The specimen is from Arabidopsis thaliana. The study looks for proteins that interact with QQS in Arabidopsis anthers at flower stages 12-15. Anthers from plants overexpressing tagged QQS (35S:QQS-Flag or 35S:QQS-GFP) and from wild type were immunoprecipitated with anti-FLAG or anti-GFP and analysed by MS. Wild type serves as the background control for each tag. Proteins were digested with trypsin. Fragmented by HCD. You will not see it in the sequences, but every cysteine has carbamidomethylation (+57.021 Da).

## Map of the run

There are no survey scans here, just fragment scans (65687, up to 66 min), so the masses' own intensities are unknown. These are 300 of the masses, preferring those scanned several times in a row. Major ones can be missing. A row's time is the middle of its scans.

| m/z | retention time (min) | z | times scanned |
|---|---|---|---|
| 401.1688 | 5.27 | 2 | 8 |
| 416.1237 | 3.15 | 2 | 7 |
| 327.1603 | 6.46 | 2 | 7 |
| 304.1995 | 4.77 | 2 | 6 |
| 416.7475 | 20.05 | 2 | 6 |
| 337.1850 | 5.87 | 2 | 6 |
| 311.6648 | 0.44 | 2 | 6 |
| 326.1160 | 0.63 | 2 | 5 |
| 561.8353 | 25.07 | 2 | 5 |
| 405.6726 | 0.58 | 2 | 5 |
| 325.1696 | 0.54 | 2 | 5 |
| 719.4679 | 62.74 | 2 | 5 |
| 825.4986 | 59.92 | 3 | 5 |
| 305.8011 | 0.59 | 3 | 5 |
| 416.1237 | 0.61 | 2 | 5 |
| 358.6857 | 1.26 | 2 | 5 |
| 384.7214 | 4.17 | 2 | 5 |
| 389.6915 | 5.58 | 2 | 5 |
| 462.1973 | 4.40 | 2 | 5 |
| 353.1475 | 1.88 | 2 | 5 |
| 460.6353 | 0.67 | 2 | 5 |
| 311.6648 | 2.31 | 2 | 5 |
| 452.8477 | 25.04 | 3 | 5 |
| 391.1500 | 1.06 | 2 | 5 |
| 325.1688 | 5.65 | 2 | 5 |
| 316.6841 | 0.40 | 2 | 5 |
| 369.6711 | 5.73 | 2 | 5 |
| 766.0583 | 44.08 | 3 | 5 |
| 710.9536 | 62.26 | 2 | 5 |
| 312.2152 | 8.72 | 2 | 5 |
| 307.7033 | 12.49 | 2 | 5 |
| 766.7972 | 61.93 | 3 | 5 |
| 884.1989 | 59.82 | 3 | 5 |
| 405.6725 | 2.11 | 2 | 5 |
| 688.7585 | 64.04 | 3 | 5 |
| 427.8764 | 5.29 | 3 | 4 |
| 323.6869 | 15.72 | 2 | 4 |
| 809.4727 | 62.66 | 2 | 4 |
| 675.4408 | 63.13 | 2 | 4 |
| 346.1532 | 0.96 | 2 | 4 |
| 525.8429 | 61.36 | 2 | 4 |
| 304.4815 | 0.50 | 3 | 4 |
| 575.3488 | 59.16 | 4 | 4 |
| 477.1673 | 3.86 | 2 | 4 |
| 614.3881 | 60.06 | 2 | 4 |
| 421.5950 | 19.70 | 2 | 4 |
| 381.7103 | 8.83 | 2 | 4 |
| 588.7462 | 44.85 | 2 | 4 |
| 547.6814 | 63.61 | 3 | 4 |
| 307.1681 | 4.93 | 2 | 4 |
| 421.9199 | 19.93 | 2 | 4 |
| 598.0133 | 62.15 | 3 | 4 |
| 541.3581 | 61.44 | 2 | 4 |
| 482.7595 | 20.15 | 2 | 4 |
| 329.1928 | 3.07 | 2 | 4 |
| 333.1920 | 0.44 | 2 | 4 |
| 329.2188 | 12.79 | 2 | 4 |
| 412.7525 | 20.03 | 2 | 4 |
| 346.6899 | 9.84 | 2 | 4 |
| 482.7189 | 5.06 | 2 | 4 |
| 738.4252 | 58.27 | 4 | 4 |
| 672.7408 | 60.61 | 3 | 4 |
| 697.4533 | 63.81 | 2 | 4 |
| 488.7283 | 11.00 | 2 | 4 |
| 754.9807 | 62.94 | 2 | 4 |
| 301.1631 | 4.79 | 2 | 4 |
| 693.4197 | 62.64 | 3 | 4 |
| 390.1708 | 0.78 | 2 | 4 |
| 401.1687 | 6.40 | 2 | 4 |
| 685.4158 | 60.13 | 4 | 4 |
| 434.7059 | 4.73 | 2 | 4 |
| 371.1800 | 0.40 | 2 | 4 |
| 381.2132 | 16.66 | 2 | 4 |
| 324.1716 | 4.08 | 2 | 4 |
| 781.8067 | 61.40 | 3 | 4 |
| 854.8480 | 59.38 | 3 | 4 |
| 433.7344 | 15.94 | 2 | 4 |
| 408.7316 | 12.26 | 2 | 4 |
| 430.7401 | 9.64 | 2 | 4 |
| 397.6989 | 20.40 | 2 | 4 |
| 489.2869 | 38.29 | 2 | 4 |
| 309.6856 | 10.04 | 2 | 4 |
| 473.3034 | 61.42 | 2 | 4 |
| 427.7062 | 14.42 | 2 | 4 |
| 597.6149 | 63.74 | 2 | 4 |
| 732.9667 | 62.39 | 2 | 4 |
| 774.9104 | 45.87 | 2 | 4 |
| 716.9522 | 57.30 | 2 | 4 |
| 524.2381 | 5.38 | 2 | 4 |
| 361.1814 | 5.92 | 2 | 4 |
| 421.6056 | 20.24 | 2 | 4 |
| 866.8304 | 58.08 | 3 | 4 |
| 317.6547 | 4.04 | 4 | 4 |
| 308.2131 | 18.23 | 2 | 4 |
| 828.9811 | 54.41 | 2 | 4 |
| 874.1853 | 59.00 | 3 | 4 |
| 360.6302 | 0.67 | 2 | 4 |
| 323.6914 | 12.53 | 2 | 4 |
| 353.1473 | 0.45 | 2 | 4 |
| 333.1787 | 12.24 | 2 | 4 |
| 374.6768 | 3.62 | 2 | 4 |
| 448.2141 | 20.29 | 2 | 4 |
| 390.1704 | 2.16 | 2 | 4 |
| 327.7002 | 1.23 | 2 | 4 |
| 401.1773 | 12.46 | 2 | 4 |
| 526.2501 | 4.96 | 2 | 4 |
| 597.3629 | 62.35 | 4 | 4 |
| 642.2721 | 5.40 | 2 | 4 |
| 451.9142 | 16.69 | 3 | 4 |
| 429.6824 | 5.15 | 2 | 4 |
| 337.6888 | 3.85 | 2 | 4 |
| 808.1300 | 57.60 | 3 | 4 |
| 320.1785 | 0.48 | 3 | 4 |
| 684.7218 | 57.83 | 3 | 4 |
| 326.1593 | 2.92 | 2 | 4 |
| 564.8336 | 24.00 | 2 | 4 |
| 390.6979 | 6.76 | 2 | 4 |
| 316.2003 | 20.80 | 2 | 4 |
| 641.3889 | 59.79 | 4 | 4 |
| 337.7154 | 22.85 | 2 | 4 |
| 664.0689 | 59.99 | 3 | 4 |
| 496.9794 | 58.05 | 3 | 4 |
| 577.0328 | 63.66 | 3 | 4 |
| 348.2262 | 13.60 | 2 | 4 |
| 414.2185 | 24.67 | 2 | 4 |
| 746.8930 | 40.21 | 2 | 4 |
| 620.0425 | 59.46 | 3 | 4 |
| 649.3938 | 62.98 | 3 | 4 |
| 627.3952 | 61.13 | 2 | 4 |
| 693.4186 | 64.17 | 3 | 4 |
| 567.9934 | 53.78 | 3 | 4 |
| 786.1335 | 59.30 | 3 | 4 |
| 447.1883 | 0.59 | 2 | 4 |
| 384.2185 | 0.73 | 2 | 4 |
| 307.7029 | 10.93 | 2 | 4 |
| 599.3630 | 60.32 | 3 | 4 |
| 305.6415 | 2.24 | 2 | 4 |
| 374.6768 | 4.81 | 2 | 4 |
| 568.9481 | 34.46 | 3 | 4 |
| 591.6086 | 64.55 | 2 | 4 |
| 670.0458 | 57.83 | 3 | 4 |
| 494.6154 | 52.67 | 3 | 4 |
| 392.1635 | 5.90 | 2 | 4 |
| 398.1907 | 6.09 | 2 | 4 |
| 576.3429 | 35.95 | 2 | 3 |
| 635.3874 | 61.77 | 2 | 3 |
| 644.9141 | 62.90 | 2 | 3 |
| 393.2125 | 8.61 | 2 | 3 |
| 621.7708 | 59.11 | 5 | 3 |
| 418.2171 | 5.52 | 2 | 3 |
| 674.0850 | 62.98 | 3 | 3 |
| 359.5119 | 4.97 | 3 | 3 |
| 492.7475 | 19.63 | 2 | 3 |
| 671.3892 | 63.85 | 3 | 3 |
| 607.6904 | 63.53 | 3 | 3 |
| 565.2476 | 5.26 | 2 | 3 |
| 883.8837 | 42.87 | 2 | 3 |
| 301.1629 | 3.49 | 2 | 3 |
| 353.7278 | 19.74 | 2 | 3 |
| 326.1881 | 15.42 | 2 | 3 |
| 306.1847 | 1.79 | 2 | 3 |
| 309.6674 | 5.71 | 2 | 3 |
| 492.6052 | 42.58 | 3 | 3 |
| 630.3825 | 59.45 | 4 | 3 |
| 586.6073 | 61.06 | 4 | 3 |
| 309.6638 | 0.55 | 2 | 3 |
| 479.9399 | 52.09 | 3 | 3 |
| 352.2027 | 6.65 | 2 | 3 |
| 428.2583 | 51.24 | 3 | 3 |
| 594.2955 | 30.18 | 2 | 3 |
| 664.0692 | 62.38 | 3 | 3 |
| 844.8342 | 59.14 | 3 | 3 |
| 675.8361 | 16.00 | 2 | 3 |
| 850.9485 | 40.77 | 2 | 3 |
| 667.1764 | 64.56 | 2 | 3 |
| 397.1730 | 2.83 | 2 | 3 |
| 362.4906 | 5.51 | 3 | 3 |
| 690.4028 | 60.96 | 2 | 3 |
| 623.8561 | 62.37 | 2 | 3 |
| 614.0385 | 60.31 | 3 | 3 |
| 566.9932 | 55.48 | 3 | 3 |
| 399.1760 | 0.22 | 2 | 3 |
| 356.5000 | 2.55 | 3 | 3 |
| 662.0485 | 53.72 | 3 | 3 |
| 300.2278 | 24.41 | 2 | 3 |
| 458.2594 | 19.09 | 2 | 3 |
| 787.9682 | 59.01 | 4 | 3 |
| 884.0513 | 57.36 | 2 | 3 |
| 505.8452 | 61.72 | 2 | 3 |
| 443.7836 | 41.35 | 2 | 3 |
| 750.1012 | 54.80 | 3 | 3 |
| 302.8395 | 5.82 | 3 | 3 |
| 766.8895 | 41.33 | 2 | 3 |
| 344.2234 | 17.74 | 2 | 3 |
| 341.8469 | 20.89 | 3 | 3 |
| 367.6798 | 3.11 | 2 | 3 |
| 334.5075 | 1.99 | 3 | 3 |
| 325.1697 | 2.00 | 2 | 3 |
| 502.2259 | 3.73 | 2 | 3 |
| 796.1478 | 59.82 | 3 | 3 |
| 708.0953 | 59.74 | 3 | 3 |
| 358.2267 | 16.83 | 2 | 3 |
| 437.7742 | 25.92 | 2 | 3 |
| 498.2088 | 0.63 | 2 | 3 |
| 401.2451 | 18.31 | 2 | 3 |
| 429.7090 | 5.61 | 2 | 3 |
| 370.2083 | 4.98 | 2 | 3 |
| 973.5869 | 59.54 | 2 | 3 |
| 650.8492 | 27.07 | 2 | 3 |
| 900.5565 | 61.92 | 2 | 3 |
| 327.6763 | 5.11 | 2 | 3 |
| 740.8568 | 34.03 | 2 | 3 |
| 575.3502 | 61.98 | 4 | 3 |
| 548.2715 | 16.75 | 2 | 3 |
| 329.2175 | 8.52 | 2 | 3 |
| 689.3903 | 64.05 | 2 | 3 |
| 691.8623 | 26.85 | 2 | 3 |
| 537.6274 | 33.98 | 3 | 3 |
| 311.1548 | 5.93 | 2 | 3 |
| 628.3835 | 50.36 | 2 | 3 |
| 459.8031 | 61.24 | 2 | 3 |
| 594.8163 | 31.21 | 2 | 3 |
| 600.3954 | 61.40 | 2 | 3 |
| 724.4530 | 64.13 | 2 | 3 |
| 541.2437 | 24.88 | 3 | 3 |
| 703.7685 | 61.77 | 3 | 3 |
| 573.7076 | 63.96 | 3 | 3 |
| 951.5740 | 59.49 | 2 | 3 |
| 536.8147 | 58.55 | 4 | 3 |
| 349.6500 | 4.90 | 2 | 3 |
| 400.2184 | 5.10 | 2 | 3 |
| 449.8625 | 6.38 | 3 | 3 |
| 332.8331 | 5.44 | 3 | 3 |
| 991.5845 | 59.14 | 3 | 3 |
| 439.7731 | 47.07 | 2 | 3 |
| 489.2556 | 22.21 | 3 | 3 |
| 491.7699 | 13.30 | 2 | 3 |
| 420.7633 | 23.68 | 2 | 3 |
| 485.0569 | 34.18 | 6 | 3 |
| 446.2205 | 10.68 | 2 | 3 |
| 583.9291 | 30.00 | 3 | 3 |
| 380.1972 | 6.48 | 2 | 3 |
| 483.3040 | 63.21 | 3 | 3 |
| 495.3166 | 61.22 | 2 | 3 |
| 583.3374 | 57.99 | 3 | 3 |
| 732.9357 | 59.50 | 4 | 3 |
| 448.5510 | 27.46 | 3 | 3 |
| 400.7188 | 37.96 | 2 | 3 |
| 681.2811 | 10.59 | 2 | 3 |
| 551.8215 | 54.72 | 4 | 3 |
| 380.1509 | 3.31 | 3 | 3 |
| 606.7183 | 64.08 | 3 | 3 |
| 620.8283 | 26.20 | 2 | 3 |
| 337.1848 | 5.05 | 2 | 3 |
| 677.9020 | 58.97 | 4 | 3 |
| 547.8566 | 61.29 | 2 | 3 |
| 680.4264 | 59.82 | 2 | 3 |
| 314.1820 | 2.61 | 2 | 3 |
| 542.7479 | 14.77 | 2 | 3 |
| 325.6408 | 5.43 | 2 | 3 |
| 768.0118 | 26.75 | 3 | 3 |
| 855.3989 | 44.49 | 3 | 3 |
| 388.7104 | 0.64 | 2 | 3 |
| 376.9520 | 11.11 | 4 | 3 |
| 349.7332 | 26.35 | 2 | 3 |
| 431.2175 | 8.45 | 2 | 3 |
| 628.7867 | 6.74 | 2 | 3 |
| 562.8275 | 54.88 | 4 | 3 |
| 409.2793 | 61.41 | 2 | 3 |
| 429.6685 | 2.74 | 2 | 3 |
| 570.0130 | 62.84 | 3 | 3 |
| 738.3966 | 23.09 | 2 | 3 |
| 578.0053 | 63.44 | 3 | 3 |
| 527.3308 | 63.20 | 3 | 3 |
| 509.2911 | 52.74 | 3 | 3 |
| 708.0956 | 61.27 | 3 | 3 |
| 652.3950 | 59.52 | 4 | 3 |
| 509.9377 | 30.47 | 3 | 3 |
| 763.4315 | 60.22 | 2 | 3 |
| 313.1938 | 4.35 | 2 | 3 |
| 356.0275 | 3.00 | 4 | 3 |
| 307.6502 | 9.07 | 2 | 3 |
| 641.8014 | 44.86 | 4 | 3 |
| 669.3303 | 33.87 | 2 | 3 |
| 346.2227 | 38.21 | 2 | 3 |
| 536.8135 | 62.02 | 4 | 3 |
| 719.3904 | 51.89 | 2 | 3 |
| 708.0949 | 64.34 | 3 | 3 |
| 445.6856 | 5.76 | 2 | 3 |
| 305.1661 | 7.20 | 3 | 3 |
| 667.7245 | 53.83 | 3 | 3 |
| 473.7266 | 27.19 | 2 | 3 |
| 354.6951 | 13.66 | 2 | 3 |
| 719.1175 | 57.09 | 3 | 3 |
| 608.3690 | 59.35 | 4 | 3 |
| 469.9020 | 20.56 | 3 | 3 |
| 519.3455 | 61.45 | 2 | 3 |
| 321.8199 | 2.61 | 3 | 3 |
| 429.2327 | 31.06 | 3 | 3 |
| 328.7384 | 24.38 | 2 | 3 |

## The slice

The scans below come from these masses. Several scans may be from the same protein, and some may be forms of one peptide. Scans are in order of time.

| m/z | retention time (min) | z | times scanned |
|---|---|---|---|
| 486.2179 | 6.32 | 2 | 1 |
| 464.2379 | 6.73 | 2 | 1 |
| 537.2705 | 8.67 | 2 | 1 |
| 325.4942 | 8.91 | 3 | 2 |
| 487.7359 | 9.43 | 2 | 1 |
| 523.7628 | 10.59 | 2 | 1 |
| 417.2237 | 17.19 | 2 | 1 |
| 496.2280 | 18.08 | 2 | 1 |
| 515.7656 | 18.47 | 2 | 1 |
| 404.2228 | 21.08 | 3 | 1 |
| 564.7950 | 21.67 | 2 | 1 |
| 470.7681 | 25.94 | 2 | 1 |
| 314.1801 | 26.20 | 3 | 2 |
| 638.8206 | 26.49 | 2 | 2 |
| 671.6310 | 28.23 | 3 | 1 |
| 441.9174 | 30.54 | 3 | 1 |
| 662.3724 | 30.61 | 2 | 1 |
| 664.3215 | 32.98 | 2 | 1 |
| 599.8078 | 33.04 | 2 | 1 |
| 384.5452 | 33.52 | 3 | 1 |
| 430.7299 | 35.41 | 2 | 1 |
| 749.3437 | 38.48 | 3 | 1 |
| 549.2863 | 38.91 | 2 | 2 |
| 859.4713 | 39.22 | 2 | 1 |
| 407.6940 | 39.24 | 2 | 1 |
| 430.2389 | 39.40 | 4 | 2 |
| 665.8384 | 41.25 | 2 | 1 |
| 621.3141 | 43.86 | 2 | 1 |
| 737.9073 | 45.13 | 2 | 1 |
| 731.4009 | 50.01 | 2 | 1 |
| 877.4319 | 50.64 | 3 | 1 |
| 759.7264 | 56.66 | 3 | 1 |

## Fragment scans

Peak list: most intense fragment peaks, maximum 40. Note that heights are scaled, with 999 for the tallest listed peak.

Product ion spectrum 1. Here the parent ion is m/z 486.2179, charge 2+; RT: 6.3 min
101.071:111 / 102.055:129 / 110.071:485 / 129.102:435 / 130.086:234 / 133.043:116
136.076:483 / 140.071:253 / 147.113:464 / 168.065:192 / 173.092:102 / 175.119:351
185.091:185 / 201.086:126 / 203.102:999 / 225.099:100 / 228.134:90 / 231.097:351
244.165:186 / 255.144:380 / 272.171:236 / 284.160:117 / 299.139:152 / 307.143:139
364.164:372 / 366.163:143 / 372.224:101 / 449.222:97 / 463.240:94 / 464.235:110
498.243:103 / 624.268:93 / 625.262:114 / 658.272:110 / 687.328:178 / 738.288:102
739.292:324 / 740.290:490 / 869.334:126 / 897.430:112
Proposed peptide: HSCPDVEK (outside chance); alternatively NHPCRCK (outside chance)
Protein: Sister chromatid cohesion protein PDS5 homolog A (PDS5A, B6EUB3), if the peptide is right
Matched peaks under the best match:
m/z 110.07: Imm-H
m/z 147.11: y1
m/z 129.10: y1-H2O
m/z 130.09: y1-NH3
m/z 102.06: Imm-E
m/z 133.04: Imm-C(cam)
m/z 225.10: b2

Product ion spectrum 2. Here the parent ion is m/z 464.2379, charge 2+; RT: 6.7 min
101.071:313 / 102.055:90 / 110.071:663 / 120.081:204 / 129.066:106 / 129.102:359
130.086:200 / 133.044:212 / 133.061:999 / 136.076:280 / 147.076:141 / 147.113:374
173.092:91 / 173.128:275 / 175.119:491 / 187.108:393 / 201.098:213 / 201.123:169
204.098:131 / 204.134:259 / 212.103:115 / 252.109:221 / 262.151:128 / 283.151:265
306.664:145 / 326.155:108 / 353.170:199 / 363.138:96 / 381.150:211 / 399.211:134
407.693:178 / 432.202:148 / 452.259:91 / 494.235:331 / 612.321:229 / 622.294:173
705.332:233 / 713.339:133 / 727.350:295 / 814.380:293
Proposed peptide: LSDGGVHSR (secure)
Protein: Probable 2,3-bisphosphoglycerate-independent phosphoglycerate mutase 2 (PGM2, Q9M9K1) (or a close relative)
Matched peaks:
m/z 110.07: Imm-H
m/z 175.12: y1
m/z 727.35: y7
m/z 814.38: y8
m/z 173.13: a2
m/z 612.32: y6
m/z 407.69: y8++
m/z 201.12: b2
m/z 306.66: y6++
m/z 399.21: y3
m/z 262.15: y2

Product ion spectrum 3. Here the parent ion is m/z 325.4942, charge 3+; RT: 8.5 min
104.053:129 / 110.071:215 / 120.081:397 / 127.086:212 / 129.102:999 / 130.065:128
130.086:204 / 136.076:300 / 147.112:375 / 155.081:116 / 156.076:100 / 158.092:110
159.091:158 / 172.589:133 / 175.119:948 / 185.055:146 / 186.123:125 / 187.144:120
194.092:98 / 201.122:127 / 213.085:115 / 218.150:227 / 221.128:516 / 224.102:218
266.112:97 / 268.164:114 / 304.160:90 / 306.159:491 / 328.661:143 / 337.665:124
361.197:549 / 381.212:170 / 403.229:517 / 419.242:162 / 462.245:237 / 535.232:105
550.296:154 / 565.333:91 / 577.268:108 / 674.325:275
Proposed peptide: DGKPDTWR (secure)
Protein: Probable 2,3-bisphosphoglycerate-independent phosphoglycerate mutase 2 (PGM2, Q9M9K1)
Matched peaks:
m/z 175.12: y1
m/z 361.20: y2
m/z 674.33: y5
m/z 462.25: y3
m/z 159.09: Imm-W
m/z 328.66: y5-H2O++
m/z 172.59: y2-NH3++
m/z 337.67: y5++
m/z 158.09: y1-NH3
m/z 577.27: y4

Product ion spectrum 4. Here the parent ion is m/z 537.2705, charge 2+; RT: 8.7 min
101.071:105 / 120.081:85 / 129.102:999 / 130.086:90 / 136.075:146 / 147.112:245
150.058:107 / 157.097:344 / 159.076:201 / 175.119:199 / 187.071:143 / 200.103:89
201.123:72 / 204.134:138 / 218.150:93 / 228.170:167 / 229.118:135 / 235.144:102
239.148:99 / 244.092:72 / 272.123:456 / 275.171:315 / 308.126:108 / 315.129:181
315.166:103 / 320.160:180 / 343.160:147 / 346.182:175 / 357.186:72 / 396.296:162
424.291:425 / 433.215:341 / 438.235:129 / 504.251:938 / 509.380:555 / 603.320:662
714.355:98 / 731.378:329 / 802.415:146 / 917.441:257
Proposed peptide: GVDAQVASGGGR (secure)
Protein: Probable 2,3-bisphosphoglycerate-independent phosphoglycerate mutase 2 (PGM2, Q9M9K1)
Matched peaks:
m/z 129.10: a2
m/z 504.25: y6
m/z 603.32: y7
m/z 272.12: b3
m/z 157.10: b2
m/z 433.22: y5
m/z 731.38: y8
m/z 917.44: y10
m/z 159.08: int(AS)
m/z 175.12: y1
m/z 315.13: int(DAQ)
m/z 346.18: y4
m/z 343.16: b4
m/z 802.42: y9
m/z 187.07: int(DA)
m/z 101.07: Imm-Q
m/z 315.17: a4
m/z 714.36: y8-NH3
m/z 200.10: int(AQ)
m/z 357.19: y8-H2O++

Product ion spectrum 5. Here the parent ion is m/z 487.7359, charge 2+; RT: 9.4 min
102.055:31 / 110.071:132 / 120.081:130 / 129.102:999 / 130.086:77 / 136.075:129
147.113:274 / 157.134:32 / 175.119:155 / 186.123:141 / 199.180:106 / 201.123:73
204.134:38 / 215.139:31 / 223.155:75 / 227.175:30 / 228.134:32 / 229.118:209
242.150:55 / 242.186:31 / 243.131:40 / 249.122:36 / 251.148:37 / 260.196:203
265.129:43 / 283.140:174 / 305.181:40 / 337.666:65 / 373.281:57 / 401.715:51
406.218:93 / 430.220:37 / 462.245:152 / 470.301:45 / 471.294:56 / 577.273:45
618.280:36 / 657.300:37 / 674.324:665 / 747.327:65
The same neutral mass as scan 3, in a different charge state. The peaks in common include scan 3's y1, y3, y4, y5 and y5++.
Proposed peptide: DGKPDTWR (secure)
Protein: Probable 2,3-bisphosphoglycerate-independent phosphoglycerate mutase 2 (PGM2, Q9M9K1)
Matched peaks:
m/z 674.32: y5
m/z 283.14: b3-H2O
m/z 175.12: y1
m/z 462.25: y3
m/z 337.67: y5++
m/z 401.72: y6++
m/z 577.27: y4
m/z 430.22: y7++
m/z 657.30: y5-NH3

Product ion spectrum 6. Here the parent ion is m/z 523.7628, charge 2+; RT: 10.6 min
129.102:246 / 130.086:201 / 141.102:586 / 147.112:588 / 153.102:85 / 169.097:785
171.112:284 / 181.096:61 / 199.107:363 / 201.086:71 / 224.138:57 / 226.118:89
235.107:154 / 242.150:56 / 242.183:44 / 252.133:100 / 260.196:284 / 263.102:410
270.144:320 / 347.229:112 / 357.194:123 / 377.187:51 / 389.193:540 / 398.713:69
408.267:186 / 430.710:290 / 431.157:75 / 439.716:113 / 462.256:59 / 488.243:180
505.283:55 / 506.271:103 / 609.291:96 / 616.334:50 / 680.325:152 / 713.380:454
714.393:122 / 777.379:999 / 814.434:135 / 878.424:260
Proposed peptide: APTPAM(ox)DSLK (secure)
Protein: Probable 2,3-bisphosphoglycerate-independent phosphoglycerate mutase 2 (PGM2, Q9M9K1) (or a close relative)
Matched peaks:
m/z 777.38: y7
m/z 169.10: b2
m/z 147.11: y1
m/z 141.10: a2
m/z 389.19: y7++
m/z 713.38: y7-CH4SO
m/z 199.11: int(PT)
m/z 270.14: b3
m/z 430.71: y8-H2O++
m/z 260.20: y2
m/z 171.11: int(PT-CO)
m/z 878.42: y8
m/z 129.10: y1-H2O
m/z 130.09: y1-NH3
m/z 488.24: y9++
m/z 680.33: y6
m/z 357.19: y7-CH4SO++
m/z 439.72: y8++
m/z 347.23: y3
m/z 252.13: b3-H2O
m/z 609.29: y5
m/z 431.16: int(PAM(ox)D)
m/z 181.10: int(PT-H2O)
m/z 462.26: y4
m/z 242.15: a3
m/z 242.18: y2-H2O

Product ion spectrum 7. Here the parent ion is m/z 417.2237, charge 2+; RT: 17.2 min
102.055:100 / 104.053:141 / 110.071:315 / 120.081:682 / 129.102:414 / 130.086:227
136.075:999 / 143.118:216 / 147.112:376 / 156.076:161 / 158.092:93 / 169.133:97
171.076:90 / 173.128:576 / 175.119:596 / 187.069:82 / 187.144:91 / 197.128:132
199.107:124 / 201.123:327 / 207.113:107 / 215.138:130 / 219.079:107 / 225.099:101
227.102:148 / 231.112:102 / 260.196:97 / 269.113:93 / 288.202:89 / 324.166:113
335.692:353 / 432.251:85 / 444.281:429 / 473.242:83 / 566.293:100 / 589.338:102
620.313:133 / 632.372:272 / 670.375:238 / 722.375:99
Proposed peptide: YPEPSLK (probable)
Protein: Glutathione S-transferase DHAR2 (DHAR2, Q9FRL8)
Matched peaks:
m/z 136.08: Imm-Y
m/z 444.28: y4
m/z 129.10: y1-H2O
m/z 147.11: y1
m/z 335.69: y6++
m/z 670.38: y6
m/z 130.09: y1-NH3
m/z 102.06: Imm-E
m/z 260.20: y2

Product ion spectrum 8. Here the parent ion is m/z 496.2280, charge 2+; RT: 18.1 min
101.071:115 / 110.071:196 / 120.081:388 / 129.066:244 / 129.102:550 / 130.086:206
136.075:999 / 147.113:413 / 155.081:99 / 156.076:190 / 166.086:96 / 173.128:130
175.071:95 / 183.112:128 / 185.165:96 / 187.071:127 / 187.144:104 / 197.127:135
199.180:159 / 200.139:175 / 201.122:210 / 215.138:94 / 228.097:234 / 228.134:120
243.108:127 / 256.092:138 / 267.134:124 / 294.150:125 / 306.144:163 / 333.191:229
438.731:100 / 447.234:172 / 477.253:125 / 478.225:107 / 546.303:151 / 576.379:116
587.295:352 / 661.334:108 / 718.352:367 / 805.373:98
Proposed peptide: (ac)-GSSGDVNWK (secure)
Protein: Probable 2,3-bisphosphoglycerate-independent phosphoglycerate mutase 2 (PGM2, Q9M9K1)
Matched peaks:
m/z 129.10: y1-H2O
m/z 147.11: y1
m/z 718.35: y6
m/z 333.19: y2
m/z 130.09: y1-NH3
m/z 447.23: y3
m/z 546.30: y4
m/z 256.09: b3-H2O
m/z 187.07: b2
m/z 661.33: y5
m/z 805.37: y7

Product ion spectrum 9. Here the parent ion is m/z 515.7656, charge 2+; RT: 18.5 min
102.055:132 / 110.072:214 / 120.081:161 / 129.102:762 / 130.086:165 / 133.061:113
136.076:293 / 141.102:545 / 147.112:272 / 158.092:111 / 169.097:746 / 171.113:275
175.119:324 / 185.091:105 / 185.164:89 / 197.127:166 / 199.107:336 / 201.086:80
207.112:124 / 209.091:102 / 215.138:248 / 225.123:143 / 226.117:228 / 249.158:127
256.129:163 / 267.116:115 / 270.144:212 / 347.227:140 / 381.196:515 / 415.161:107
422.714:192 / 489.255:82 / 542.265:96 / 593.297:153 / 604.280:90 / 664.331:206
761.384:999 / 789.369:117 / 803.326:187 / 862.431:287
Relative to scan 6, the neutral mass is about 15.99 Da lighter. The peaks in common include scan 6's b2, b3, y1 and y3. Moved by the same mass, divided by the ion's charge: scan 6's y5 to 593.30, y6 to 664.33, y7 to 761.38, y7++ to 381.20, y8 to 862.43.
Proposed peptide: APTPAMDSLK (secure)
Protein: Probable 2,3-bisphosphoglycerate-independent phosphoglycerate mutase 2 (PGM2, Q9M9K1) (or a close relative)
Matched peaks:
m/z 761.38: y7
m/z 129.10: y1-H2O
m/z 169.10: b2
m/z 141.10: a2
m/z 381.20: y7++
m/z 199.11: int(PT)
m/z 862.43: y8
m/z 171.11: int(PT-CO)
m/z 147.11: y1
m/z 270.14: b3
m/z 664.33: y6
m/z 422.71: y8-H2O++
m/z 130.09: y1-NH3
m/z 593.30: y5
m/z 347.23: y3
m/z 415.16: int(PAMD)

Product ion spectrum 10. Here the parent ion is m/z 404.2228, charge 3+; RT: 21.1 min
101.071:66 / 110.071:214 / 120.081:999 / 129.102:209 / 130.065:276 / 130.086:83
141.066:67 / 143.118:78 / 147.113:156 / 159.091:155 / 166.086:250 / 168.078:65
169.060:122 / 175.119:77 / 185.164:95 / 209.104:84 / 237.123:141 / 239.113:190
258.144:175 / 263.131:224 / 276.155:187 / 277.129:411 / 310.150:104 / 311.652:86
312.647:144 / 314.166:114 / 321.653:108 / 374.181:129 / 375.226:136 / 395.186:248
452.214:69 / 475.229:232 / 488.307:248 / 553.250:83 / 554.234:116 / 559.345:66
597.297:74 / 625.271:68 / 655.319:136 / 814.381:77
Proposed peptide: TFAGFQALVEK (probable)
Matched peaks:
m/z 120.08: Imm-F
m/z 488.31: y4
m/z 129.10: y1-H2O
m/z 276.16: y2
m/z 258.14: y2-H2O
m/z 147.11: y1
m/z 375.23: y3
m/z 130.09: y1-NH3
m/z 101.07: Imm-Q
m/z 559.35: y5

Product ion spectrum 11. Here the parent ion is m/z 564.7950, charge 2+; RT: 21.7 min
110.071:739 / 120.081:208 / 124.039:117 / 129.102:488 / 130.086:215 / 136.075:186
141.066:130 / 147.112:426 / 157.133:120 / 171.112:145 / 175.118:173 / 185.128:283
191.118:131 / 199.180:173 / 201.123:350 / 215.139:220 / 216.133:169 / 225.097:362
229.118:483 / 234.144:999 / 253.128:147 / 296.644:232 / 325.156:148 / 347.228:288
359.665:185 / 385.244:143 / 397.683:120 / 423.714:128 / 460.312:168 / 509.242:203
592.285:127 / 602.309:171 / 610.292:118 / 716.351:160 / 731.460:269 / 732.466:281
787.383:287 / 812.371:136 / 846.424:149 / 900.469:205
Proposed peptide: VEIANGPCLR (secure)
Protein: Probable pectate lyase 4 (At1g30350, Q9C8G4)
Matched peaks:
m/z 229.12: b2
m/z 201.12: a2
m/z 787.38: y7
m/z 900.47: y8
m/z 175.12: y1
m/z 602.31: y5
m/z 716.35: y6

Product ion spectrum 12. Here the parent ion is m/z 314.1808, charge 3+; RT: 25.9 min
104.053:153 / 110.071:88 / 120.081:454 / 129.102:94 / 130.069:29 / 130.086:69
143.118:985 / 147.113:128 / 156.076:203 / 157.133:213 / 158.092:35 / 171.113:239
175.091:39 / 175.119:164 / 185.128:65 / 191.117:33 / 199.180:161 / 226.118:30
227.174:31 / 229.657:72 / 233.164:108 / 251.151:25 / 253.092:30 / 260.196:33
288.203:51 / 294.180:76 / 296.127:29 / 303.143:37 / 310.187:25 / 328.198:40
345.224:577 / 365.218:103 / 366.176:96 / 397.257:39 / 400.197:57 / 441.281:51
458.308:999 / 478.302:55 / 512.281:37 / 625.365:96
Proposed peptide: MAILDHIK (probable)
Protein: Sister chromatid cohesion protein PDS5 homolog A (PDS5A, B6EUB3)
Matched peaks:
m/z 104.05: Imm-M
m/z 147.11: y1
m/z 625.37: y5
m/z 129.10: y1-H2O
m/z 110.07: Imm-H
m/z 130.09: y1-NH3
m/z 397.26: y3
m/z 175.09: a2
m/z 512.28: y4
m/z 260.20: y2

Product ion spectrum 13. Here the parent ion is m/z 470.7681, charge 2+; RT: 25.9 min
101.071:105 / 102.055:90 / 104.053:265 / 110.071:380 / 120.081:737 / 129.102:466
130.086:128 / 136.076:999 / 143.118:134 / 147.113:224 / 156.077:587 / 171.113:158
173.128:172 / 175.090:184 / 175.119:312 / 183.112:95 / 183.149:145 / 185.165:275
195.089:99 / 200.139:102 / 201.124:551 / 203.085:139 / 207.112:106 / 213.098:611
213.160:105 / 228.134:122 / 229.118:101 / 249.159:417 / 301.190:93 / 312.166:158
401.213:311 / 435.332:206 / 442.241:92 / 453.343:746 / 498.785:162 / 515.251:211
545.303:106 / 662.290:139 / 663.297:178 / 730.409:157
Proposed peptide: MAILDHIK (probable)
Protein: Sister chromatid cohesion protein PDS5 homolog A (PDS5A, B6EUB3)
Matched peaks:
m/z 129.10: y1-H2O
m/z 110.07: Imm-H
m/z 104.05: Imm-M
m/z 147.11: y1
m/z 175.09: a2
m/z 203.09: b2
m/z 130.09: y1-NH3

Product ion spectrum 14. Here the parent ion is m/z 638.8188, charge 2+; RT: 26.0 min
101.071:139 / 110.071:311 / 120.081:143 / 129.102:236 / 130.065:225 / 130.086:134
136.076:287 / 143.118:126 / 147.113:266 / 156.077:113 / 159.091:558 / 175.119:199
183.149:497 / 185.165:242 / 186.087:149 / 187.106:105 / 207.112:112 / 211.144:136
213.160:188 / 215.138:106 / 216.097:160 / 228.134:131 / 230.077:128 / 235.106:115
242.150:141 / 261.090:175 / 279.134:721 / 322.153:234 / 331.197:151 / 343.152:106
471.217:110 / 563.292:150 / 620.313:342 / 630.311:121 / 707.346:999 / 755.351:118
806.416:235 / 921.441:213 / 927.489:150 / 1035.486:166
Proposed peptide: AGLNDVSGPSFGR (secure)
Protein: Sister chromatid cohesion protein PDS5 homolog A (PDS5A, B6EUB3)
Matched peaks:
m/z 707.35: y7
m/z 620.31: y6
m/z 806.42: y8
m/z 921.44: y9
m/z 175.12: y1
m/z 1035.49: y10
m/z 563.29: y5
m/z 120.08: Imm-F
m/z 242.15: b3
m/z 101.07: a2
m/z 630.31: prec-NH3++
m/z 471.22: b5

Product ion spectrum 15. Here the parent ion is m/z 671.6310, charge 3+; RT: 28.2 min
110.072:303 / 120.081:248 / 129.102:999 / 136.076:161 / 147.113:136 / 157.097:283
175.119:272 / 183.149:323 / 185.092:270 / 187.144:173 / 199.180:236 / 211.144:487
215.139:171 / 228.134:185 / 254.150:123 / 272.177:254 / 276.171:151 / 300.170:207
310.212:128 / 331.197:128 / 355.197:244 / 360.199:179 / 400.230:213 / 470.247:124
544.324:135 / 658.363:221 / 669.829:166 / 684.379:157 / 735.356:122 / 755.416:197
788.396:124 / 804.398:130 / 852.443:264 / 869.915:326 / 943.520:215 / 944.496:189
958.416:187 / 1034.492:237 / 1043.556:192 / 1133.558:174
Proposed peptide: PSEDDMGNSEVGHNALGAGR (probable)
Protein: Probable 2,3-bisphosphoglycerate-independent phosphoglycerate mutase 2 (PGM2, Q9M9K1) (or a close relative)
Matched peaks:
m/z 110.07: Imm-H
m/z 157.10: a2
m/z 175.12: y1
m/z 185.09: b2
m/z 852.44: y9
m/z 658.36: y7
m/z 958.42: y19++
m/z 360.20: y4
m/z 669.83: y14++
m/z 544.32: y6
m/z 735.36: y15++

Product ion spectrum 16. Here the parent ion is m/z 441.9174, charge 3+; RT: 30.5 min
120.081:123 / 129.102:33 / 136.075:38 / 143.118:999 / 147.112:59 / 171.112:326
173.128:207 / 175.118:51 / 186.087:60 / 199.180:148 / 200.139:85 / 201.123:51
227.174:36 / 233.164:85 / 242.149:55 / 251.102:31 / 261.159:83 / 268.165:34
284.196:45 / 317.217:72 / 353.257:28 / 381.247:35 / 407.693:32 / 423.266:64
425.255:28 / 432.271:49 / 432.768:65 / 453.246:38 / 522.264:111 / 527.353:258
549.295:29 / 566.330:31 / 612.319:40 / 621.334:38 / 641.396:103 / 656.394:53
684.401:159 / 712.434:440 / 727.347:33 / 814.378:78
Against scan 2, this peptide measures about 396.27 Da heavier. The peaks in common include scan 2's y1, y6, y7, y8 and y8++.
Proposed peptide: LIGLLSDGGVHSR (probable)
Protein: Probable 2,3-bisphosphoglycerate-independent phosphoglycerate mutase 2 (PGM2, Q9M9K1)
Matched peaks:
m/z 199.18: a2
m/z 814.38: y8
m/z 175.12: y1
m/z 284.20: b3
m/z 612.32: y6
m/z 227.17: b2
m/z 727.35: y7
m/z 407.69: y8++

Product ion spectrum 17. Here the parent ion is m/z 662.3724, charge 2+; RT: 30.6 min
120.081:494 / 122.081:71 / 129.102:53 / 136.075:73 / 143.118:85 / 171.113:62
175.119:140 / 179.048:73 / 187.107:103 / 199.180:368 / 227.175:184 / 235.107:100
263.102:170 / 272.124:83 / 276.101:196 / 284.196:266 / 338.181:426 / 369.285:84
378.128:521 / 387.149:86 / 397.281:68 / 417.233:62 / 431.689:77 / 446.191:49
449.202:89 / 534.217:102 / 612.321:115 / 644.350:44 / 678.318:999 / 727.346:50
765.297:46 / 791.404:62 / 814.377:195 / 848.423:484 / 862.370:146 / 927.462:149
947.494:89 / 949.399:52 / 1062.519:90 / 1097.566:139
The same neutral mass as scan 16, in a different charge state and at about the same time. Shared peaks include that scan's b2, b3, y1, y6, y7 and y8.
Proposed peptide: LIGLLSDGGVHSR (secure)
Protein: Probable 2,3-bisphosphoglycerate-independent phosphoglycerate mutase 2 (PGM2, Q9M9K1)
Matched peaks:
m/z 199.18: a2
m/z 284.20: b3
m/z 814.38: y8
m/z 227.18: b2
m/z 927.46: y9
m/z 175.12: y1
m/z 1097.57: y11
m/z 612.32: y6
m/z 369.29: a4
m/z 397.28: b4
m/z 727.35: y7

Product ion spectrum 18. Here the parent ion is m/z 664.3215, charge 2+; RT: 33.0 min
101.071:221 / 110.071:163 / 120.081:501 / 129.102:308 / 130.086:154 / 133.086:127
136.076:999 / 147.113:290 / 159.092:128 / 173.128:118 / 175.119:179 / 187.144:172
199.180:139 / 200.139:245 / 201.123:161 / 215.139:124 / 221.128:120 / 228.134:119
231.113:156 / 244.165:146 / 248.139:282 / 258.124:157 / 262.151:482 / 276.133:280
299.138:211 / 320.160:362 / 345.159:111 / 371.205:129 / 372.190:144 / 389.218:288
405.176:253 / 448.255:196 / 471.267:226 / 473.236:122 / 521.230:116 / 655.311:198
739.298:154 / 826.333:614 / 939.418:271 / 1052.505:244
Proposed peptide: QFLISSMSGDSR (secure)
Protein: Sister chromatid cohesion protein PDS5 homolog A (PDS5A, B6EUB3)
Matched peaks:
m/z 826.33: y8
m/z 120.08: Imm-F
m/z 262.15: y2
m/z 389.22: b3
m/z 248.14: a2
m/z 276.13: b2
m/z 939.42: y9
m/z 1052.51: y10
m/z 101.07: a1
m/z 655.31: prec-H2O++
m/z 175.12: y1
m/z 201.12: int(IS)
m/z 258.12: b2-H2O
m/z 739.30: y7
m/z 372.19: b3-NH3
m/z 371.21: b3-H2O
m/z 173.13: int(IS-CO)
m/z 521.23: y5

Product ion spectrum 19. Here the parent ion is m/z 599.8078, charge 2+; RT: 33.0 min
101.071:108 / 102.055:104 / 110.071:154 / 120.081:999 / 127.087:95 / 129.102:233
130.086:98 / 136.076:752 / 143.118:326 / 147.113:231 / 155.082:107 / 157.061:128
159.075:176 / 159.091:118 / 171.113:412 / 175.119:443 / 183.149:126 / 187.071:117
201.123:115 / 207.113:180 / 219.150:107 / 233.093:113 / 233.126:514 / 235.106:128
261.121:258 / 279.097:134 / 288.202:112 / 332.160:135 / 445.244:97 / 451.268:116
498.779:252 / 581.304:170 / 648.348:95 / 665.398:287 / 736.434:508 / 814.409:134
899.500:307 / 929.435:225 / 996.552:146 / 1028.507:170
Proposed peptide: SDPYATIYIR (probable)
Matched peaks:
m/z 136.08: Imm-Y
m/z 736.43: y6
m/z 175.12: y1
m/z 899.50: y7
m/z 665.40: y5
m/z 498.78: y8++
m/z 996.55: y8
m/z 332.16: int(PYA)
m/z 451.27: y3
m/z 288.20: y2

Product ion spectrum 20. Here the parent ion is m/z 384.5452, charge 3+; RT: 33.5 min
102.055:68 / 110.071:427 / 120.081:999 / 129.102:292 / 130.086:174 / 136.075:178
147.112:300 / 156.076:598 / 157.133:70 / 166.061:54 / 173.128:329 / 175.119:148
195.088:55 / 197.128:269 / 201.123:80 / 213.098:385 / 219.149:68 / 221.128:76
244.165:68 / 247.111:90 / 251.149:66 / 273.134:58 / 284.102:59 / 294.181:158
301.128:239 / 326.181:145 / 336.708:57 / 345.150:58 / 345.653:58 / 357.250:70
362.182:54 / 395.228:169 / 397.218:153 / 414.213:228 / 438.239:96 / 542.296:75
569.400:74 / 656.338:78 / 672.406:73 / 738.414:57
Proposed peptide: LYHLEVALGH (secure)
Protein: Glutathione S-transferase DHAR2 (DHAR2, Q9FRL8)
Matched peaks:
m/z 156.08: y1
m/z 110.07: Imm-H
m/z 213.10: y2
m/z 414.21: b3
m/z 136.08: Imm-Y
m/z 397.22: y4
m/z 326.18: y3
m/z 438.24: y8++
m/z 656.34: b5
m/z 102.06: Imm-E
m/z 738.41: y7
m/z 195.09: y2-H2O

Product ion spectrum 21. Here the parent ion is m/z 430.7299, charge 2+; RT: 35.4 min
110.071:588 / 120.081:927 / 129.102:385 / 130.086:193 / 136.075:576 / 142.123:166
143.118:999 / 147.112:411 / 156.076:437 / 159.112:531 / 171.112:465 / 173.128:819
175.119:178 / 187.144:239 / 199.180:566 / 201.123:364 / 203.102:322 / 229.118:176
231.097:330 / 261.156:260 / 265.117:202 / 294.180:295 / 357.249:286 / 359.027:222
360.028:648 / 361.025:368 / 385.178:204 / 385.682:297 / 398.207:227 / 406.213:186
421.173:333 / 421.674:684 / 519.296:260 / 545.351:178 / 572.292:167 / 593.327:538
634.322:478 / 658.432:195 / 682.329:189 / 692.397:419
Proposed peptide: (ac)-ALDICVK (probable)
Protein: Glutathione S-transferase DHAR2 (DHAR2, Q9FRL8)
Matched peaks:
m/z 634.32: y5
m/z 147.11: y1
m/z 129.10: y1-H2O
m/z 519.30: y4
m/z 130.09: y1-NH3
m/z 406.21: y3

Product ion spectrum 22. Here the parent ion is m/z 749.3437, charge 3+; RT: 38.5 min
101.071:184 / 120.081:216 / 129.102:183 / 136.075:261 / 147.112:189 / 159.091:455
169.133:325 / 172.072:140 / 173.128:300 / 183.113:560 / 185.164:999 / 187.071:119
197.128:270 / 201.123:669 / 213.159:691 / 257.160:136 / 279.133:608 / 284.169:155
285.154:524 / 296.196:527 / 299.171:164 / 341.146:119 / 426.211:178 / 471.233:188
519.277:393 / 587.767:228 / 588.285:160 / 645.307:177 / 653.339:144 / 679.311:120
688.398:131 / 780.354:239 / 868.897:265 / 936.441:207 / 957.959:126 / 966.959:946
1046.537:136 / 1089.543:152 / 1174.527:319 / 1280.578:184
Proposed peptide: IVLDGWGESDPDQYNCIHK (uncertain)
Protein: Probable 2,3-bisphosphoglycerate-independent phosphoglycerate mutase 2 (PGM2, Q9M9K1), if the peptide is right
Matched peaks:
m/z 185.16: a2
m/z 213.16: b2
m/z 159.09: Imm-W
m/z 1174.53: y9
m/z 136.08: Imm-Y
m/z 587.77: y9++
m/z 147.11: y1
m/z 101.07: Imm-Q
m/z 129.10: y1-H2O
m/z 284.17: y2
m/z 341.15: int(PDQ)

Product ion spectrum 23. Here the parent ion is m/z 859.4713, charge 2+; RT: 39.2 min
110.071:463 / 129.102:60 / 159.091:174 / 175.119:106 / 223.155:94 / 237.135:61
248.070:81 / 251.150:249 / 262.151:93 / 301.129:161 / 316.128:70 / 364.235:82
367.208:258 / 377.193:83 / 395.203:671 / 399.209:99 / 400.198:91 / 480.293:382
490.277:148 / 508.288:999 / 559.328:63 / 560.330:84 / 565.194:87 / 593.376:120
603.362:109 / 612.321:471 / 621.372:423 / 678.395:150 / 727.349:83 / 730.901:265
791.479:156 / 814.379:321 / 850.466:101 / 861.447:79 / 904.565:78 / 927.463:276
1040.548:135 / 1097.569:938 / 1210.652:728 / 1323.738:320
Relative to scan 16, the neutral mass is about 394.20 Da heavier. Shared peaks include scan 16's y1, y6, y7 and y8. Shifted by that mass: that scan's b2 to 621.37 (b6 here), b3 to 678.40 (b7 here).
Proposed peptide: GTVHLIGLLSDGGVHSR (secure)
Protein: Probable 2,3-bisphosphoglycerate-independent phosphoglycerate mutase 2 (PGM2, Q9M9K1)
Matched peaks:
m/z 508.29: b5
m/z 1097.57: y11
m/z 1210.65: y12
m/z 395.20: b4
m/z 612.32: y6
m/z 110.07: Imm-H
m/z 621.37: b6
m/z 480.29: a5
m/z 814.38: y8
m/z 1323.74: y13
m/z 927.46: y9
m/z 730.90: y14++
m/z 367.21: a4
m/z 251.15: int(HL)
m/z 791.48: b8
m/z 678.40: b7
m/z 490.28: b5-H2O
m/z 1040.55: y10
m/z 593.38: a6
m/z 603.36: b6-H2O
m/z 175.12: y1
m/z 850.47: prec-H2O++
m/z 399.21: y3
m/z 223.16: int(HL-CO)
m/z 262.15: y2
m/z 377.19: b4-H2O
m/z 727.35: y7
m/z 364.24: int(HLI)
m/z 904.57: b9
m/z 237.14: int(VH)

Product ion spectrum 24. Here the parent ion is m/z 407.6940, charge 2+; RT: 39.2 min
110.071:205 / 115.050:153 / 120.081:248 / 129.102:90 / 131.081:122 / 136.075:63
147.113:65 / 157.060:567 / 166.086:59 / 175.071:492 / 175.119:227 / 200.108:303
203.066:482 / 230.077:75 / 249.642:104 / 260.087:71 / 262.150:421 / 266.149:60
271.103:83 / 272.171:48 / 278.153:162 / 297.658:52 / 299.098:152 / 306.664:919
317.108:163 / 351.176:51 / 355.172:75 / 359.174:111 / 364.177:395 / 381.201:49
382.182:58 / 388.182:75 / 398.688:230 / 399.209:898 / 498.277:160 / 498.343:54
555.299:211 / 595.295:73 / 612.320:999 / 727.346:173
Against scan 2, the neutral mass is about 113.09 Da lighter. Recurring here: scan 2's y1, y2, y3, y6, y6++ and y7.
Proposed peptide: SDGGVHSR (secure)
Protein: Probable 2,3-bisphosphoglycerate-independent phosphoglycerate mutase 2 (PGM2, Q9M9K1) (or a close relative)
Matched peaks:
m/z 612.32: y6
m/z 306.66: y6++
m/z 399.21: y3
m/z 175.07: a2
m/z 203.07: b2
m/z 262.15: y2
m/z 364.18: y7++
m/z 398.69: prec-H2O++
m/z 175.12: y1
m/z 555.30: y5
m/z 110.07: Imm-H
m/z 727.35: y7
m/z 317.11: b4
m/z 278.15: y5++
m/z 498.28: y4
m/z 115.05: int(GG)
m/z 299.10: b4-H2O
m/z 249.64: y4++
m/z 355.17: y7-H2O++
m/z 230.08: int(DGG)
m/z 595.30: y6-NH3
m/z 260.09: b3
m/z 382.18: y3-NH3
m/z 297.66: y6-H2O++
m/z 351.18: int(GGVH)
m/z 381.20: y3-H2O

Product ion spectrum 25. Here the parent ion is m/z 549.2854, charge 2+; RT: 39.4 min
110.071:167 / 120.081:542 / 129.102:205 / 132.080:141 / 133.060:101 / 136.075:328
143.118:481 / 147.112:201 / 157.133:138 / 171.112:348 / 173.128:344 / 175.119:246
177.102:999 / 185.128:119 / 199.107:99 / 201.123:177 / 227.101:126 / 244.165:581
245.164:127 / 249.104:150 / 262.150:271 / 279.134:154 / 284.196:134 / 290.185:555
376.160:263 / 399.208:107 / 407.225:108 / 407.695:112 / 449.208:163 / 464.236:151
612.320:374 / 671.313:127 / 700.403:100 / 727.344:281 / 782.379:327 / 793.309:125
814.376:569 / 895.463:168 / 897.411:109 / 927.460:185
Relative to scan 2, the neutral mass is about 170.09 Da heavier. The peaks in common include scan 2's y1, y2, y3, y6, y7, y8 and y8++.
Proposed peptide: GLLSDGGVHSR (probable)
Protein: Probable 2,3-bisphosphoglycerate-independent phosphoglycerate mutase 2 (PGM2, Q9M9K1) (or a close relative)
Matched peaks:
m/z 814.38: y8
m/z 143.12: a2
m/z 612.32: y6
m/z 171.11: b2
m/z 727.34: y7
m/z 262.15: y2
m/z 175.12: y1
m/z 927.46: y9
m/z 110.07: Imm-H
m/z 464.24: y9++
m/z 284.20: b3
m/z 407.70: y8++
m/z 399.21: y3

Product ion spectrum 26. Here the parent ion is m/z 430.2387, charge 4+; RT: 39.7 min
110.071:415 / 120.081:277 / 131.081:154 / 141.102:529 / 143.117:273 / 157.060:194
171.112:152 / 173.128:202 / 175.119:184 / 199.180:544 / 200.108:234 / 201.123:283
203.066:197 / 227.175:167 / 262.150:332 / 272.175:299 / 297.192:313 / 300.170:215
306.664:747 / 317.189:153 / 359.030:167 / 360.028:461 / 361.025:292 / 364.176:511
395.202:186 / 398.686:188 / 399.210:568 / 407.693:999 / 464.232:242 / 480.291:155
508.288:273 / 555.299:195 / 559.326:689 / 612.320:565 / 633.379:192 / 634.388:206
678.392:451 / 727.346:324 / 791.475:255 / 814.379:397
The same neutral mass as scan 23, at another charge and at about the same time. Recurring here: that scan's b7, b8, y1, y2, y3, y6, y7 and y8.
Proposed peptide: GTVHLIGLLSDGGVHSR (secure)
Protein: Probable 2,3-bisphosphoglycerate-independent phosphoglycerate mutase 2 (PGM2, Q9M9K1)
Matched peaks:
m/z 407.69: y8++
m/z 306.66: y6++
m/z 399.21: y3
m/z 612.32: y6
m/z 199.18: int(LI-CO)
m/z 364.18: y7++
m/z 678.39: b7
m/z 110.07: Imm-H
m/z 814.38: y8
m/z 262.15: y2
m/z 727.35: y7
m/z 201.12: int(TV)
m/z 143.12: int(IG-CO)
m/z 508.29: b5
m/z 791.48: b8
m/z 464.23: y9++
m/z 200.11: y3++
m/z 173.13: int(TV-CO)
m/z 203.07: int(SD)
m/z 555.30: y5
m/z 398.69: y8-H2O++
m/z 395.20: b4
m/z 175.12: y1
m/z 227.18: int(LI)
m/z 480.29: a5
m/z 131.08: a2
m/z 171.11: int(IG)

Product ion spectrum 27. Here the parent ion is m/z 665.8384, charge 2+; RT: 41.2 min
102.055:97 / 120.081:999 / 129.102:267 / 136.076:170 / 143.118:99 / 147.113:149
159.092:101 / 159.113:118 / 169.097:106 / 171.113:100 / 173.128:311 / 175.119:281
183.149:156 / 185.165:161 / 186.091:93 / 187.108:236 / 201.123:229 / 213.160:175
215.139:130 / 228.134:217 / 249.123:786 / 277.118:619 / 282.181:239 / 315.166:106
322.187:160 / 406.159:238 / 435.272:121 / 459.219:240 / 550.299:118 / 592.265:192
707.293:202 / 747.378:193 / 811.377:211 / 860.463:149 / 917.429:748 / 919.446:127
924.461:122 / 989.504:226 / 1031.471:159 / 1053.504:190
Proposed peptide: VSLNPIDACWR (probable)
Protein: Probable pectate lyase 4 (At1g30350, Q9C8G4)
Matched peaks:
m/z 917.43: y7
m/z 175.12: y1
m/z 459.22: y7++
m/z 282.18: b3-H2O
m/z 187.11: b2
m/z 707.29: y5
m/z 592.27: y4
m/z 1031.47: y8
m/z 159.11: a2
m/z 315.17: int(SLN)
m/z 169.10: b2-H2O
m/z 159.09: Imm-W
Probable co-eluting peptide: FEELNM(ox)DLFR, charge 2, m/z 665.31; its peaks: b2 277.12, y2 322.19, b3 406.16, y3 435.27, y4 550.30, y6 811.38, y7 924.46, y8 1053.50

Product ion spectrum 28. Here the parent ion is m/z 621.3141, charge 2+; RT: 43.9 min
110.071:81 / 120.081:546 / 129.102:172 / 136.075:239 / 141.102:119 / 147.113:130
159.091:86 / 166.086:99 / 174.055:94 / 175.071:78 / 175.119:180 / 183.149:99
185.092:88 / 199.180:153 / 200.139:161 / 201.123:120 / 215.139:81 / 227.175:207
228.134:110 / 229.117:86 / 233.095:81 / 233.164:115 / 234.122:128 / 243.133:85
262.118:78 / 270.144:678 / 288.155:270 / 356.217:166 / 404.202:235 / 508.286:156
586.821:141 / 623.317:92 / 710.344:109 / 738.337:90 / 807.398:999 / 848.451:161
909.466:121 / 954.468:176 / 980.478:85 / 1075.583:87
Proposed peptide: SSLFPSDFSVR (secure)
Protein: Sister chromatid cohesion protein PDS5 homolog A (PDS5A, B6EUB3)
Matched peaks:
m/z 807.40: y7
m/z 270.14: b3-H2O
m/z 120.08: Imm-F
m/z 288.16: b3
m/z 404.20: y7++
m/z 175.12: y1
m/z 954.47: y8
m/z 508.29: y4
m/z 201.12: int(SL)
m/z 710.34: y6
m/z 623.32: y5
m/z 185.09: int(PS)
m/z 175.07: b2

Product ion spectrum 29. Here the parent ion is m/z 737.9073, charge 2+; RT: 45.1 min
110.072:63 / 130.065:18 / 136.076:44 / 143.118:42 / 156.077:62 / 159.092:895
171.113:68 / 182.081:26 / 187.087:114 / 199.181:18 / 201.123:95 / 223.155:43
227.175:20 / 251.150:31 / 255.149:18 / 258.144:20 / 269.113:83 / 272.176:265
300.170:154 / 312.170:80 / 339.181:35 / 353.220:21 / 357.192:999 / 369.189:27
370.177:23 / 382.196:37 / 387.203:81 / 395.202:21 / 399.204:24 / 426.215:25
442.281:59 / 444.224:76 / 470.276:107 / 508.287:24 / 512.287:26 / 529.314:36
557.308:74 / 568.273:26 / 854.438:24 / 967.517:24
Compared with scan 26, this peptide measures about 243.13 Da lighter. Recurring here: scan 26's b4 and b5. Moved by the same mass: that scan's y5 to 312.17 (y3 here), y6 to 369.19 (y4 here).
Proposed peptide: GTVHLIGLLSDGGVH (probable)
Protein: Probable 2,3-bisphosphoglycerate-independent phosphoglycerate mutase 2 (PGM2, Q9M9K1)
Matched peaks:
m/z 312.17: y3
m/z 110.07: Imm-H
m/z 156.08: y1
m/z 369.19: y4
m/z 508.29: b5
m/z 399.20: y8++
m/z 967.52: y10
m/z 854.44: y9
m/z 395.20: b4
m/z 258.14: b3
m/z 255.15: y2

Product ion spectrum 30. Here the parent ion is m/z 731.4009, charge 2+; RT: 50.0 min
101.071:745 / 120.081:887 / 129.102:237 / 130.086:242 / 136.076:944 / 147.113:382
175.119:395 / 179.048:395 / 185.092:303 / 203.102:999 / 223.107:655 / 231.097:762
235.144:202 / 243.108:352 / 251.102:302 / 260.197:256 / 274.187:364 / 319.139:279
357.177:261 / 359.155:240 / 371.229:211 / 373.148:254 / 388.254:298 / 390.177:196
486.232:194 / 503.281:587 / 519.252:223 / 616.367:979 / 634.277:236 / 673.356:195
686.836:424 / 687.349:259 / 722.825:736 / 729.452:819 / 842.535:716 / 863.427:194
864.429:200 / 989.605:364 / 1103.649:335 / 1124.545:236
Proposed peptide: TEQNFLILDQLK (secure)
Protein: Sister chromatid cohesion protein PDS5 homolog A (PDS5A, B6EUB3)
Matched peaks:
m/z 203.10: a2
m/z 616.37: y5
m/z 120.08: Imm-F
m/z 729.45: y6
m/z 231.10: b2
m/z 101.07: Imm-Q
m/z 842.54: y7
m/z 503.28: y4
m/z 147.11: y1
m/z 989.61: y8
m/z 243.11: int(QN)
m/z 1103.65: y9
m/z 388.25: y3
m/z 357.18: int(LDQ)
m/z 260.20: y2
m/z 130.09: y1-NH3
m/z 359.16: b3
m/z 129.10: y1-H2O
m/z 371.23: y3-NH3
m/z 390.18: int(QNF)

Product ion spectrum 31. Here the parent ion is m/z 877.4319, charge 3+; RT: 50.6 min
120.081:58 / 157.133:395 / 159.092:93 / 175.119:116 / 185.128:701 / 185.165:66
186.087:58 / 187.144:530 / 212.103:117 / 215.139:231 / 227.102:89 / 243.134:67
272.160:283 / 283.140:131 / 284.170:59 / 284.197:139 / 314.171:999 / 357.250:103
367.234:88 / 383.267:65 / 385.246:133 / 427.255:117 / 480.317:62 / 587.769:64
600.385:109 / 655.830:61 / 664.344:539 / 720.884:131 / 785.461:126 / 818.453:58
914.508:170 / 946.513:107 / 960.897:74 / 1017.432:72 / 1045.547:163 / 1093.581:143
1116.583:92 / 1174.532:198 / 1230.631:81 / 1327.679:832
Proposed peptide: TIGLIVLDGWGESDPDQYNCIHK (probable)
Protein: Probable 2,3-bisphosphoglycerate-independent phosphoglycerate mutase 2 (PGM2, Q9M9K1)
Matched peaks:
m/z 187.14: a2
m/z 272.16: b3
m/z 215.14: b2
m/z 1174.53: y9
m/z 284.20: int(IGL)
m/z 385.25: b4
m/z 357.25: a4
m/z 159.09: Imm-W
m/z 367.23: b4-H2O
m/z 960.90: y16++
m/z 1017.43: y17++
m/z 383.27: int(GLIV)
m/z 587.77: y9++
m/z 480.32: b5-H2O
m/z 284.17: y2
Probable co-eluting peptide: AIELPNAMENAGAALIR, charge 2, m/z 877.47; its peaks: y1 175.12, b2 185.13, b3 314.17, b4 427.26, y6 600.39, y8 785.46, y9 914.51, y10 1045.55, y11 1116.58, y12 1230.63, y13 1327.68

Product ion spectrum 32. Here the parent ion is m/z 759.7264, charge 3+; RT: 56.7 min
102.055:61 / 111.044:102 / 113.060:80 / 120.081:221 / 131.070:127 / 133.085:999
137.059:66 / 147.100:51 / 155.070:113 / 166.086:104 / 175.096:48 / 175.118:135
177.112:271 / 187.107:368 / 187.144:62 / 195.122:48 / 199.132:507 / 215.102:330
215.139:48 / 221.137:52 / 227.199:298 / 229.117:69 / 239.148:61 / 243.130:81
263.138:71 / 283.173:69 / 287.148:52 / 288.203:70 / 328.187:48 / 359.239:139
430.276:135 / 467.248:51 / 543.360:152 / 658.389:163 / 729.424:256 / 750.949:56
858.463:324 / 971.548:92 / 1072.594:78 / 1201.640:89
Proposed peptide: DVLDGSSVGFVETLEADLAALR (secure)
Protein: Probable 2,3-bisphosphoglycerate-independent phosphoglycerate mutase 2 (PGM2, Q9M9K1)
Matched peaks:
m/z 187.11: a2
m/z 215.10: b2
m/z 858.46: y8
m/z 729.42: y7
m/z 120.08: Imm-F
m/z 658.39: y6
m/z 543.36: y5
m/z 359.24: y3
m/z 430.28: y4
m/z 175.12: y1
m/z 971.55: y9
m/z 1201.64: y11
m/z 1072.59: y10
m/z 288.20: y2
m/z 229.12: int(LD)
m/z 187.14: int(TL-CO)
m/z 102.06: Imm-E
m/z 215.14: int(TL)
m/z 328.19: b3

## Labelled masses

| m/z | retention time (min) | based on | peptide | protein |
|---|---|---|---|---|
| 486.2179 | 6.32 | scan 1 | HSCPDVEK (only a guess) | PDS5A, if the peptide is right |
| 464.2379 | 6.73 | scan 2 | LSDGGVHSR | PGM2 (or a close relative) |
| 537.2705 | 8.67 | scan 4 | GVDAQVASGGGR | PGM2 |
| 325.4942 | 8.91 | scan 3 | DGKPDTWR | PGM2 |
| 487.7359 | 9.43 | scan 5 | DGKPDTWR | PGM2 |
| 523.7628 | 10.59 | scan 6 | APTPAM(ox)DSLK | PGM2 (or a close relative) |
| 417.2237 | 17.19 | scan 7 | YPEPSLK | DHAR2 |
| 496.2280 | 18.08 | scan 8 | (ac)-GSSGDVNWK | PGM2 |
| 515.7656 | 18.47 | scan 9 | APTPAMDSLK | PGM2 (or a close relative) |
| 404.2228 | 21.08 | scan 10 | TFAGFQALVEK | - |
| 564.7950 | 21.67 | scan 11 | VEIANGPCLR | At1g30350 |
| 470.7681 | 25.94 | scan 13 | MAILDHIK | PDS5A |
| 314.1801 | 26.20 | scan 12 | MAILDHIK | PDS5A |
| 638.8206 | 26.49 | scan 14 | AGLNDVSGPSFGR | PDS5A |
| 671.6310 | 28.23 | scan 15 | PSEDDMGNSEVGHNALGAGR | PGM2 (or a close relative) |
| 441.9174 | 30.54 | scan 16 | LIGLLSDGGVHSR | PGM2 |
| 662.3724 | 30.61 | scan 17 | LIGLLSDGGVHSR | PGM2 |
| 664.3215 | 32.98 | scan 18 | QFLISSMSGDSR | PDS5A |
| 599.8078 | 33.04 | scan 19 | SDPYATIYIR | - |
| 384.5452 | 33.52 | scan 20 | LYHLEVALGH | DHAR2 |
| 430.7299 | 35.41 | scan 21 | (ac)-ALDICVK | DHAR2 |
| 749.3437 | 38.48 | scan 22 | IVLDGWGESDPDQYNCIHK (uncertain) | PGM2, if the peptide is right |
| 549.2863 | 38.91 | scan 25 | GLLSDGGVHSR | PGM2 (or a close relative) |
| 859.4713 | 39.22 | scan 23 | GTVHLIGLLSDGGVHSR | PGM2 |
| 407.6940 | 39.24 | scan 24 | SDGGVHSR | PGM2 (or a close relative) |
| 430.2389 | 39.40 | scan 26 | GTVHLIGLLSDGGVHSR | PGM2 |
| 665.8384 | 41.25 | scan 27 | VSLNPIDACWR | At1g30350 |
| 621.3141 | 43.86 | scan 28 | SSLFPSDFSVR | PDS5A |
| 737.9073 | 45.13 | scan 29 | GTVHLIGLLSDGGVH | PGM2 |
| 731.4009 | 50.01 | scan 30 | TEQNFLILDQLK | PDS5A |
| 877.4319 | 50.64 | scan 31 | TIGLIVLDGWGESDPDQYNCIHK | PGM2 |
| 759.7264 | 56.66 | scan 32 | DVLDGSSVGFVETLEADLAALR | PGM2 |

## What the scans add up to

- Scans 2, 3, 4, 5, 6, 8, 9, 15, 16, 17, 23, 24, 25, 26, 29, 31 and 32: 13 peptides of Probable 2,3-bisphosphoglycerate-independent phosphoglycerate mutase 2 (PGM2, Q9M9K1). These scans cover residues 2-10, 22-62, 74-93, 127-143, 172-193 and 196-207 of its 560 residues. 5 of the peptides could also come from a close relative. Scan 22 may belong here too.
- Scans 7, 20 and 21: 3 peptides of Glutathione S-transferase DHAR2 (DHAR2, Q9FRL8). These scans cover residues 2-8, 84-90 and 158-167 of its 213 residues.
- Scans 11 and 27: 2 peptides of Probable pectate lyase 4 (At1g30350, Q9C8G4). These scans cover residues 33-43 and 133-142 of its 368 residues.
- Scans 12, 13, 14, 18, 28 and 30: 5 peptides of Sister chromatid cohesion protein PDS5 homolog A (PDS5A, B6EUB3). These scans cover residues 110-122, 229-240, 324-331, 455-465 and 539-550 of its 1605 residues. Scan 1 may belong here too.